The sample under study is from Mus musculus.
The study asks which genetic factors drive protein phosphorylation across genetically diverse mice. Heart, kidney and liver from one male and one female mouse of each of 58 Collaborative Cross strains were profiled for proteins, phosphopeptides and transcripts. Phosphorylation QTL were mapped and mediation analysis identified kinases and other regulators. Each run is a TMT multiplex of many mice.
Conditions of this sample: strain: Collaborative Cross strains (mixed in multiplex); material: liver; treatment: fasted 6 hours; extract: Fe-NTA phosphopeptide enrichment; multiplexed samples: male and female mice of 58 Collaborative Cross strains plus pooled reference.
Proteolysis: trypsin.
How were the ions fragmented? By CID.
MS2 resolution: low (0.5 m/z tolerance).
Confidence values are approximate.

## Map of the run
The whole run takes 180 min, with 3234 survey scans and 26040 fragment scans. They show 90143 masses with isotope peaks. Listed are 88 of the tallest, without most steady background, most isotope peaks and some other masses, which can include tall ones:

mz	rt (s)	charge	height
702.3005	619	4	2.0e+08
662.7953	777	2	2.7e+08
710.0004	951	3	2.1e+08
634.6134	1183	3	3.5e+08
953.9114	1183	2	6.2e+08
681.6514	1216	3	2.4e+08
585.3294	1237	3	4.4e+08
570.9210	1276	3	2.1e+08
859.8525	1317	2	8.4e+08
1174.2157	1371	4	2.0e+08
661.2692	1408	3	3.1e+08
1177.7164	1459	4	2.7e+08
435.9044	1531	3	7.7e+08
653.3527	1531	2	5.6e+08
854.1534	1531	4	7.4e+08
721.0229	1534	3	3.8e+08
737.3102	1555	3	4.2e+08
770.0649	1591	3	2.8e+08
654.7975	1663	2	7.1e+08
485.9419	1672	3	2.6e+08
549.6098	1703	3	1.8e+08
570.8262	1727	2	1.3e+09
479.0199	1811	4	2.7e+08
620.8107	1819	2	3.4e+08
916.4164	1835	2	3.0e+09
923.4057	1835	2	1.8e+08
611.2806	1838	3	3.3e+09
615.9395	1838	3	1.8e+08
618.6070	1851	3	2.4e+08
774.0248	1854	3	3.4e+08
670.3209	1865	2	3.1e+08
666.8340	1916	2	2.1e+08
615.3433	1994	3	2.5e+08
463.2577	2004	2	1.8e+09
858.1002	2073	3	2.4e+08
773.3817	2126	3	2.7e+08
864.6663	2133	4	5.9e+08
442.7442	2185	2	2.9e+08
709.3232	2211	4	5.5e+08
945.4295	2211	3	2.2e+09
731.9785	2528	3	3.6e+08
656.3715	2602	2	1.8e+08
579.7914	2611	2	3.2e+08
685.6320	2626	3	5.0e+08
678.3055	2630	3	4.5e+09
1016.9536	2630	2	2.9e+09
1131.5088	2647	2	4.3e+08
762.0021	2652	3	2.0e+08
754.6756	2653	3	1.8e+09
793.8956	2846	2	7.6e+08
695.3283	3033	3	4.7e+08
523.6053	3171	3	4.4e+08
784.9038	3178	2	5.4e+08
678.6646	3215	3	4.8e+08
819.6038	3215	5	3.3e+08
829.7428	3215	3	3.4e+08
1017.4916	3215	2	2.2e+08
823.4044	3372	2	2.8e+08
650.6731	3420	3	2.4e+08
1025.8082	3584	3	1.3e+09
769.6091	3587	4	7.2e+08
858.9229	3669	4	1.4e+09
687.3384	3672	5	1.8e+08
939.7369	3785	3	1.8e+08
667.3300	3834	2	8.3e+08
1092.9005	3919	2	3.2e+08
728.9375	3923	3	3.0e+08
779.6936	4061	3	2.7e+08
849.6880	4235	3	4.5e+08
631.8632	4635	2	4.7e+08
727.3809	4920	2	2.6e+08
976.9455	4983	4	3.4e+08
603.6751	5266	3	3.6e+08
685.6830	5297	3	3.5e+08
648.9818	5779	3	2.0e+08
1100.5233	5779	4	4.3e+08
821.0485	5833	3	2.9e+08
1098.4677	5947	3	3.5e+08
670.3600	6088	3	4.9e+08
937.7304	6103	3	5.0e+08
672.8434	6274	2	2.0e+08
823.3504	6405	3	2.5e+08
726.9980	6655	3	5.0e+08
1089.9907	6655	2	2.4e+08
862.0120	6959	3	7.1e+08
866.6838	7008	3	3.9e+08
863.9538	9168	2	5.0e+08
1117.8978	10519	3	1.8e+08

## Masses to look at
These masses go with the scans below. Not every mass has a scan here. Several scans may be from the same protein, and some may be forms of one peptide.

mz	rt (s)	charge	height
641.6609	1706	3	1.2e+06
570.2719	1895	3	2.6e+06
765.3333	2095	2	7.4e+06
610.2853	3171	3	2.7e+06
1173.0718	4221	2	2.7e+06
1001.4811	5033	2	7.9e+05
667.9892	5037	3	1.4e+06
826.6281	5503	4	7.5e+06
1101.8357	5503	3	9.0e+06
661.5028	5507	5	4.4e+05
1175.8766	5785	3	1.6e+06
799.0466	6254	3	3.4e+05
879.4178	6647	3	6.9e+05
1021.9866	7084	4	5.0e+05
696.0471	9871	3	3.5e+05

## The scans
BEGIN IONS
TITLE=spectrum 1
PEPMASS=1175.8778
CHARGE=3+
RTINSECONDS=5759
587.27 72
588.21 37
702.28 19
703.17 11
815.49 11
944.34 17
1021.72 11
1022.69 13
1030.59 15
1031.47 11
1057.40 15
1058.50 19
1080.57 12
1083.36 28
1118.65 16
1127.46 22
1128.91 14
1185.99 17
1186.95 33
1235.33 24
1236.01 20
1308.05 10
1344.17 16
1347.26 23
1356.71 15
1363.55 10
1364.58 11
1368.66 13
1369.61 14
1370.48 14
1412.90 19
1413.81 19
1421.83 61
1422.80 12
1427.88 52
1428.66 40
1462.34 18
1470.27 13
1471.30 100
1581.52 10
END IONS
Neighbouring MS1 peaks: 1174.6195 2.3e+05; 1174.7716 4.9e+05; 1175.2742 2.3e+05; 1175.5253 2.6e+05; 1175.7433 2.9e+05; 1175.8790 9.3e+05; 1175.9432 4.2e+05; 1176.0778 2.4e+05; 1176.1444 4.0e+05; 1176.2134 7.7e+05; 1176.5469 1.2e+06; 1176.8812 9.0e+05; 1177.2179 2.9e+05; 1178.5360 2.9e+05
Assignment: (tmt)-EREESEDELEETNGS(ph)NPVDIEIDPNK(tmt) - 50% / (tmt)-EREES(ph)EDELEETNGSNPVDIEIDPNK(tmt) - 20% / (tmt)-EREESEDELEET(ph)NGSNPVDIEIDPNK(tmt) - 20%
Protein: REST corepressor 1 (Rcor1, Q8CFE3)
Peak labels (first sequence): 587.27 -> y3+; 588.21 -> y3+ 13C; 702.28 -> y4+; 703.17 -> y4+ 13C; 815.49 -> y5+; 944.34 -> y6+; 1022.69 -> b15++; 1030.59 -> b16-H3PO4++; 1057.40 -> y7+; 1128.91 -> b18-H3PO4++; 1185.99 -> b19-H3PO4++; 1235.33 -> b19++; 1363.55 -> b22-H3PO4++; 1368.66 -> y10+; 1412.90 -> b22++; 1470.27 -> b23++

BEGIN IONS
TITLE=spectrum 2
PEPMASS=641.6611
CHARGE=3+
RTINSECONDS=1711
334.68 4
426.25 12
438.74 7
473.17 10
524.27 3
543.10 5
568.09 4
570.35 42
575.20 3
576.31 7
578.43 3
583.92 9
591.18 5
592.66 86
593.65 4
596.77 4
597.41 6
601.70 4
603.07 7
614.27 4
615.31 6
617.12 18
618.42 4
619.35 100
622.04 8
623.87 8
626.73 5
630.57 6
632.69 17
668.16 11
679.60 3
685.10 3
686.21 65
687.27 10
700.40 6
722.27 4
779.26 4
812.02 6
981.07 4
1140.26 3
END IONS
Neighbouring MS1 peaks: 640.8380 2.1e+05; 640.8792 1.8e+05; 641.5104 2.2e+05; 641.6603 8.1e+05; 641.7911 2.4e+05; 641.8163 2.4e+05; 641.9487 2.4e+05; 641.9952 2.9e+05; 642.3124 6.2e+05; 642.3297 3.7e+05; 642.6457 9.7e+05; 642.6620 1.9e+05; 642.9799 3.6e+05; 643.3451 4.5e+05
Assignment: (tmt)-AAAATAPPS(ph)PGPAQPGPR - 99%
Protein: Sterile alpha motif domain-containing protein 1 (Samd1, D3YXK1)
Peak labels: 426.25 -> y4+; 438.74 -> y9++; 473.17 -> y10-H3PO4++; 570.35 -> y12-H3PO4++ or y11++; 592.66 -> b11-H2O++; 597.41 -> b5-H2O+; 615.31 -> b5+; 619.35 -> y12++; 668.16 -> b6-H2O+; 686.21 -> b6+; 687.27 -> b6+ 13C; 700.40 -> b14-H3PO4++; 722.27 -> y7+; 779.26 -> y8+; 812.02 -> y17++

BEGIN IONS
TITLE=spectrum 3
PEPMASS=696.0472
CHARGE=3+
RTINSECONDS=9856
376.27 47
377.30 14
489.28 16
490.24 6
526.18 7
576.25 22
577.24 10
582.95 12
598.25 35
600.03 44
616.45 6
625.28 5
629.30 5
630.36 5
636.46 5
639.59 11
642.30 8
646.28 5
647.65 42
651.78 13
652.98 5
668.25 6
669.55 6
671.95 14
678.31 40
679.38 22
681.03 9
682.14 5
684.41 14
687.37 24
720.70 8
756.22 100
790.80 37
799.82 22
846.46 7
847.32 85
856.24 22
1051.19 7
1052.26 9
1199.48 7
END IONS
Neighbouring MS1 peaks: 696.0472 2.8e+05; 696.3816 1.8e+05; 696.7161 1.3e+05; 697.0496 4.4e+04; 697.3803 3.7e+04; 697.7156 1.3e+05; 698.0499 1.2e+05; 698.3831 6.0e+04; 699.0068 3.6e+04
Assignment: (tmt)-TIS(ph)DPEVFLQASLK(tmt) - 65% / (tmt)-T(ph)ISDPEVFLQASLK(tmt) - 25%
Protein: Rho guanine nucleotide exchange factor 7 (Arhgef7, Q9ES28)
Peak labels (first sequence): 376.27 -> y1+; 377.30 -> y1+ 13C; 489.28 -> y2+; 490.24 -> y2+ 13C; 526.18 -> b7++; 576.25 -> y3+; 577.24 -> y3+ 13C; 600.03 -> b8++; 629.30 -> y4-H2O+; 630.36 -> y4-NH3+; 647.65 -> y4+ or b9-H2O++; 681.03 -> y10++; 720.70 -> b10++; 756.22 -> b11++; 799.82 -> b12++; 856.24 -> b13++

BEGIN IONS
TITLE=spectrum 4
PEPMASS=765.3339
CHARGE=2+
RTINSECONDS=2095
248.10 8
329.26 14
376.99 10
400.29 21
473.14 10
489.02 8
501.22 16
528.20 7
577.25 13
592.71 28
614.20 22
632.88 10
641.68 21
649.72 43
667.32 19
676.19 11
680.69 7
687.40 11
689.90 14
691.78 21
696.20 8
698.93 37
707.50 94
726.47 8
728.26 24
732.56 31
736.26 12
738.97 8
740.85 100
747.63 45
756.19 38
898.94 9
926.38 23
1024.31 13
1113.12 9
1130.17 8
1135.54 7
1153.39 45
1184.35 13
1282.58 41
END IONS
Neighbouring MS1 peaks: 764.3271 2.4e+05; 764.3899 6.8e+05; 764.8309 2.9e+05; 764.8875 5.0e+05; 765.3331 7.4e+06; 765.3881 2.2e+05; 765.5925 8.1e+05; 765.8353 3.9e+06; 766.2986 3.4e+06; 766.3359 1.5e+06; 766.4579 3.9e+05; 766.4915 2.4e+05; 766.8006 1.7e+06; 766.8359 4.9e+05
Assignment: (tmt)-VATLNS(ph)EEEND - 99%
Protein: Vigilin (Hdlbp, Q8VDJ3)
Peak labels: 248.10 -> y2+; 329.26 -> b1+; 376.99 -> y3+; 400.29 -> b2+; 473.14 -> a3+; 489.02 -> y4-NH3+; 501.22 -> b3+; 614.20 -> b4+; 728.26 -> b5+; 756.19 -> precursor-H2O++; 926.38 -> b7-H3PO4+; 1024.31 -> b7+; 1113.12 -> y9-NH3+; 1130.17 -> y9+; 1135.54 -> b8-H2O+; 1153.39 -> b8+; 1184.35 -> b9-H3PO4+ or y10-NH3+; 1282.58 -> b9+

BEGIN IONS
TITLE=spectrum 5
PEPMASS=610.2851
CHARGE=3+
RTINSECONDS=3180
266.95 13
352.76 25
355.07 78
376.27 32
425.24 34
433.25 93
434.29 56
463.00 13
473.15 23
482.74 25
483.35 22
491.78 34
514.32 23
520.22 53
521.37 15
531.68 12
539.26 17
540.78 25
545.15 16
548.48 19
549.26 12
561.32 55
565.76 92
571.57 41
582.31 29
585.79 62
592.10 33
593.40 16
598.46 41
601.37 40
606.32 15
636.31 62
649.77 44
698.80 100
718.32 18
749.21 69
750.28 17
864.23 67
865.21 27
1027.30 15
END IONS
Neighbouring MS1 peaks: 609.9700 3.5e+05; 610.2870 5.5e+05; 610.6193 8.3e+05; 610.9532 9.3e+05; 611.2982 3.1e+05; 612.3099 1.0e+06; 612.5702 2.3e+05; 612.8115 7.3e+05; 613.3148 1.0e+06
Assignment: (tmt)-QDYIDYS(ph)DSGK(tmt) - 90% / (tmt)-QDYIDYSDS(ph)GK(tmt) - 10%
Protein: H/ACA ribonucleoprotein complex subunit DKC1 (Dkc1, Q9ESX5)
Peak labels (first sequence): 352.76 -> y5-H3PO4++; 376.27 -> y1+; 433.25 -> y2+; 473.15 -> b2+; 483.35 -> y6++; 491.78 -> y7-H3PO4++; 514.32 -> b6++; 520.22 -> y3+; 521.37 -> y3+ 13C; 531.68 -> y7-H2O++; 540.78 -> y7++; 548.48 -> y8-H3PO4++ or b7-H3PO4++; 606.32 -> b8-H3PO4++; 636.31 -> b3+; 649.77 -> b9-H3PO4++; 698.80 -> b9++; 718.32 -> b10-H2O++; 749.21 -> b4+; 750.28 -> b4+ 13C; 864.23 -> b5+; 865.21 -> b5+ 13C; 1027.30 -> b6+

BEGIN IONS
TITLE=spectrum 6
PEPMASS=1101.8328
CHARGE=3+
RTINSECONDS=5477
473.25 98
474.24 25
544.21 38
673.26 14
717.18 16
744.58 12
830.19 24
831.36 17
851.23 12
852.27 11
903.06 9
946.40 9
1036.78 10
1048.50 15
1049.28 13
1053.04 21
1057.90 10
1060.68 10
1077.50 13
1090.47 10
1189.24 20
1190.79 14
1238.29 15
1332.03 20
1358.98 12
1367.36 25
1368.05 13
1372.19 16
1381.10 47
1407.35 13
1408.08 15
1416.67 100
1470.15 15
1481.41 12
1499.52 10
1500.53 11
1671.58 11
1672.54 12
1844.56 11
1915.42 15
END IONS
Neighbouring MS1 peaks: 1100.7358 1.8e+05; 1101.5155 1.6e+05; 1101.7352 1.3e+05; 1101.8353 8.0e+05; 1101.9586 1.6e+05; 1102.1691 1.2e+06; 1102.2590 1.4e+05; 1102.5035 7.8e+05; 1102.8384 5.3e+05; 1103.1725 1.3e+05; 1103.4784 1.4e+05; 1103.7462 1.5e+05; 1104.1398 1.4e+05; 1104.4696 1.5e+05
Assignment: (tmt)-NPYLLS(ph)EEEDGDGDASIENSDAEAPK(tmt) - 85%
Protein: Ribosome quality control complex subunit NEMF (Nemf, Q8CCP0)
Peak labels: 473.25 -> y2+; 474.24 -> y2+ 13C; 544.21 -> y3+; 673.26 -> y4+; 717.18 -> b4+; 830.19 -> b5+; 831.36 -> b5+ 13C; 903.06 -> y16++; 946.40 -> y7+; 1057.90 -> b17++; 1189.24 -> y9+; 1238.29 -> b8-NH3+; 1332.03 -> b23-H3PO4++; 1367.36 -> b24-H3PO4++ or b9-NH3+; 1481.41 -> b10-H2O+; 1499.52 -> b10+; 1500.53 -> b10+ 13C; 1671.58 -> b12+; 1672.54 -> b12+ 13C

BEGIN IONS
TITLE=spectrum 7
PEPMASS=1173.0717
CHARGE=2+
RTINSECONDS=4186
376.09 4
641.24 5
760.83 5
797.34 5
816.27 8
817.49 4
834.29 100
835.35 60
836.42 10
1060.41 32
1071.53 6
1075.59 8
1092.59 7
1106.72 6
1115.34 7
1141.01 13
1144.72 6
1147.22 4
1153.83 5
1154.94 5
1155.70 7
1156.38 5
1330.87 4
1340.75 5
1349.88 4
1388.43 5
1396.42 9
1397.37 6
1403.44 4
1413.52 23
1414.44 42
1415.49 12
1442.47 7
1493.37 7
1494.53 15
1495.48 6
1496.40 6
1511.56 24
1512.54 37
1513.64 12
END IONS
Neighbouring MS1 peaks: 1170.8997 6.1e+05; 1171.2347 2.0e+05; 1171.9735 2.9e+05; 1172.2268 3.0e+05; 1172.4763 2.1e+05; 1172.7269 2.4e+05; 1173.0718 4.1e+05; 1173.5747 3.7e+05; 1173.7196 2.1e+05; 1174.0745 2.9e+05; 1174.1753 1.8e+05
Assignment: (tmt)-VATLNS(ph)EEENDPPTYK(tmt) - 55% / (tmt)-VAT(ph)LNSEEENDPPTYK(tmt) - 35%
Protein: Vigilin (Hdlbp, Q8VDJ3)
Peak labels (first sequence): 376.09 -> y1+; 797.34 -> b6-H3PO4+; 816.27 -> y5-H2O+; 834.29 -> y5+; 835.35 -> y5+ 13C; 1396.42 -> b10+; 1397.37 -> b10+ 13C; 1413.52 -> b11-H3PO4+; 1493.37 -> b11-H2O+; 1494.53 -> b11-NH3+; 1495.48 -> b11-NH3+ 13C; 1511.56 -> b11+

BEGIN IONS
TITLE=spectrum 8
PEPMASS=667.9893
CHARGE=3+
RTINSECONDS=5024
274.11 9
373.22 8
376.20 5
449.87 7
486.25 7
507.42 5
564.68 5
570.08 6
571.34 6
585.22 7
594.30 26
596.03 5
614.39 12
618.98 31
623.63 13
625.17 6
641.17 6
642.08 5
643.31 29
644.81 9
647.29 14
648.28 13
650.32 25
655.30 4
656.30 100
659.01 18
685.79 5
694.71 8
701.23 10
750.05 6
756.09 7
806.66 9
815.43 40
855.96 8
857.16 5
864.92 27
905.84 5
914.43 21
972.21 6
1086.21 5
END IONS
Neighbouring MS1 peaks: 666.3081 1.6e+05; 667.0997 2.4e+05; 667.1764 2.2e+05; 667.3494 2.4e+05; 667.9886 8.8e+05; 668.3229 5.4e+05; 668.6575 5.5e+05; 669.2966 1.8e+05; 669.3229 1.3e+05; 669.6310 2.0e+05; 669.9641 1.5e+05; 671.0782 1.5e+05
Assignment: (tmt)-S(ph)LDMTDNTNSQLVVR - 90% / (tmt)-SLDMT(ph)DNTNSQLVVR - 5%
Protein: Rho guanine nucleotide exchange factor 7 (Arhgef7, Q9ES28)
Peak labels (first sequence): 274.11 -> y2+; 373.22 -> y3+; 449.87 -> y8-H2O++; 486.25 -> y4+; 585.22 -> b8-H2O++; 594.30 -> b8++; 614.39 -> y5+; 623.63 -> y11++; 625.17 -> b3+; 685.79 -> b10-H2O++; 694.71 -> b10++; 701.23 -> y6+; 815.43 -> y7+ or b12++; 855.96 -> b13-H2O++; 864.92 -> b13++; 914.43 -> b14++; 972.21 -> b6+

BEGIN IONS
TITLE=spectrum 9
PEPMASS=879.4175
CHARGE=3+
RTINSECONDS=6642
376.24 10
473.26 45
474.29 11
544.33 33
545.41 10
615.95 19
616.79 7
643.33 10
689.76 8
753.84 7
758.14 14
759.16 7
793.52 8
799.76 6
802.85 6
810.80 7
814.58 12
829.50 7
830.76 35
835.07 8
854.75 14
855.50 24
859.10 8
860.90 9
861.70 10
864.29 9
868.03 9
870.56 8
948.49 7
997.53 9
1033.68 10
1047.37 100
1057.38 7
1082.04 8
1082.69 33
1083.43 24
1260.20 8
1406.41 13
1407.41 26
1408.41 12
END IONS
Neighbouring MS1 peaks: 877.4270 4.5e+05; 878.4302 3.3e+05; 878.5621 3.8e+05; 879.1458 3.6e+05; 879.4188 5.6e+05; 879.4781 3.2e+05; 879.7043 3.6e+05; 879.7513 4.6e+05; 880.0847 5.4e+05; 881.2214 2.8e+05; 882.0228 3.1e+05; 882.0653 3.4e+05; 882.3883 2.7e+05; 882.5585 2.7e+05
Assignment: (tmt)-APDM(ox)SS(ph)SEEFPSFGAQVAPK(tmt) - 35% / (tmt)-APDM(ox)S(ph)SSEEFPSFGAQVAPK(tmt) - 35% / (tmt)-APDM(ox)SSS(ph)EEFPSFGAQVAPK(tmt) - 25%
Protein: Vigilin (Hdlbp, Q8VDJ3)
Peak labels (first sequence): 376.24 -> y1+; 473.26 -> y2+; 474.29 -> y2+ 13C; 544.33 -> y3+; 545.41 -> y3+ 13C; 615.95 -> y10++; 643.33 -> y4+; 689.76 -> y11++; 753.84 -> y12++; 861.70 -> y14++; 948.49 -> b16-H3PO4++; 997.53 -> b16++; 1033.68 -> b18-H3PO4++; 1047.37 -> b17++; 1082.04 -> b19-H3PO4++; 1082.69 -> b18++; 1406.41 -> b10+

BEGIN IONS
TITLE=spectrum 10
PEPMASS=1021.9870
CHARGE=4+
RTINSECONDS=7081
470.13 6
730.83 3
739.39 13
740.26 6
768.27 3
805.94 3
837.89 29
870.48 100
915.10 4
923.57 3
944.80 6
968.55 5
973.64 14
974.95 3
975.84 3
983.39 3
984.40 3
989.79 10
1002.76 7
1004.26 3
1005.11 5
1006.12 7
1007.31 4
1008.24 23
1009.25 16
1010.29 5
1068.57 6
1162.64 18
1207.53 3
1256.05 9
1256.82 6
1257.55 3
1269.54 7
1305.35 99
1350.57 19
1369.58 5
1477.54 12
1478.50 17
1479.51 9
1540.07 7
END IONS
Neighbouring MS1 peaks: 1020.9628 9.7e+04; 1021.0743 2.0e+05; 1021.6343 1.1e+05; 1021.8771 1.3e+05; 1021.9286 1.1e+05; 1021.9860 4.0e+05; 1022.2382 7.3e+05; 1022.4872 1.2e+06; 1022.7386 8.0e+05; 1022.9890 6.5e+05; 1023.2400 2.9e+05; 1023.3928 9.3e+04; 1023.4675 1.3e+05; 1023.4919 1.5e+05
Assignment: (tmt)-ASFGEGTEPDQEPPPPYQEQVPVPIYHPT(ph)PSQTR - 30% / (tmt)-ASFGEGTEPDQEPPPPYQEQVPVPIYHPTPS(ph)QTR - 15% / (tmt)-ASFGEGTEPDQEPPPPYQEQVPVPIYHPTPSQT(ph)R - 5%
Protein: RING finger protein 11 (Rnf11, Q9QYK7), if the peptide is right
Peak labels (first sequence): 739.39 -> b12++; 768.27 -> y7-H3PO4+; 837.89 -> y21+++; 870.48 -> y22+++; 1006.12 -> b17-H2O++; 1008.24 -> b8+; 1009.25 -> b8+ 13C; 1068.57 -> y9-H3PO4+; 1256.05 -> y21++ or y22-H3PO4++; 1477.54 -> b12+

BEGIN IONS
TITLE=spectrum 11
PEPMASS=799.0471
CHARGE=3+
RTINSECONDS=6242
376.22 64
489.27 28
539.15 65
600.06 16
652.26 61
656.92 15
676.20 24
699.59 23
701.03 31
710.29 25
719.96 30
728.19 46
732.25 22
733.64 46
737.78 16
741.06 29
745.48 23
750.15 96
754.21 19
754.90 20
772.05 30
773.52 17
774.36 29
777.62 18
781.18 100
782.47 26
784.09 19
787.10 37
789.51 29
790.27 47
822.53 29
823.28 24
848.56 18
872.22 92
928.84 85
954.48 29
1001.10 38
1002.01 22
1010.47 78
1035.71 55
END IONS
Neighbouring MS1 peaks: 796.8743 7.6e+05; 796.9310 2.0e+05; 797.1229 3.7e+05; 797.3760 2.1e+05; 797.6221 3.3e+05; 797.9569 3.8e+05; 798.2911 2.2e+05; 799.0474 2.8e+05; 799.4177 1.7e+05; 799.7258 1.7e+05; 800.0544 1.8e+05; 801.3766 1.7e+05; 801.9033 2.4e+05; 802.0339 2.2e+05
Assignment: (tmt)-SLS(ph)DVEEEEASEELYK(tmt) - 70% / (tmt)-S(ph)LSDVEEEEASEELYK(tmt) - 15% / (tmt)-SLSDVEEEEAS(ph)EELYK(tmt) - 5%
Protein: Vascular endothelial growth factor receptor 2 (Kdr, P35918)
Peak labels (first sequence): 376.22 -> y1+; 539.15 -> y2+; 600.06 -> b8++; 652.26 -> y3+; 699.59 -> b10++; 728.19 -> y10++; 781.18 -> y4+; 872.22 -> b13++; 928.84 -> b14++; 1010.47 -> b15++

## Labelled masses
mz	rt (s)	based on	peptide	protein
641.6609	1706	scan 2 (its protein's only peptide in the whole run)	(tmt)-AAAATAPPS(ph)PGPAQPGPR	Samd1 (rests on one peptide)
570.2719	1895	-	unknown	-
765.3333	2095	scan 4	(tmt)-VATLNS(ph)EEEND	Hdlbp
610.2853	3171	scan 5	(tmt)-QDYIDYS(ph)DSGK(tmt) (site uncertain)	Dkc1
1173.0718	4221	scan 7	(tmt)-VATLNS(ph)EEENDPPTYK(tmt) (site uncertain)	Hdlbp
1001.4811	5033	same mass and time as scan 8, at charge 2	(tmt)-S(ph)LDMTDNTNSQLVVR (site uncertain)	Arhgef7
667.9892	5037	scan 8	(tmt)-S(ph)LDMTDNTNSQLVVR (site uncertain)	Arhgef7
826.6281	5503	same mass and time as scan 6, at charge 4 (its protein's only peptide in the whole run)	(tmt)-NPYLLS(ph)EEEDGDGDASIENSDAEAPK(tmt)	Nemf (rests on one peptide)
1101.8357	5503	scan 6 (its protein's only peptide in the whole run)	(tmt)-NPYLLS(ph)EEEDGDGDASIENSDAEAPK(tmt)	Nemf (rests on one peptide)
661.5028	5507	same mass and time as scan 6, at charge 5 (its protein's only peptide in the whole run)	(tmt)-NPYLLS(ph)EEEDGDGDASIENSDAEAPK(tmt)	Nemf (rests on one peptide)
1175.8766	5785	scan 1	(tmt)-EREESEDELEETNGS(ph)NPVDIEIDPNK(tmt) (site uncertain)	Rcor1
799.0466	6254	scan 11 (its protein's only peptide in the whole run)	(tmt)-SLS(ph)DVEEEEASEELYK(tmt) (site uncertain)	Kdr (rests on one peptide)
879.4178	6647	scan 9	(tmt)-APDM(ox)SS(ph)SEEFPSFGAQVAPK(tmt) (site uncertain)	Hdlbp
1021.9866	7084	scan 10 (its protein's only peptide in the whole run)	(tmt)-ASFGEGTEPDQEPPPPYQEQVPVPIYHPT(ph)PSQTR (only a guess)	Rnf11, if the peptide is right (rests on one peptide)
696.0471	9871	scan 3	(tmt)-TIS(ph)DPEVFLQASLK(tmt) (site uncertain)	Arhgef7

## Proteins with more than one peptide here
- Scans 3 and 8: 2 peptides of Rho guanine nucleotide exchange factor 7 (Arhgef7, Q9ES28). These scans cover residues 23-36 and 155-169 of its 862 residues.
- Scans 4, 7 and 9: 3 peptides of Vigilin (Hdlbp, Q8VDJ3). These scans cover residues 26-41 and 1241-1260 of its 1268 residues.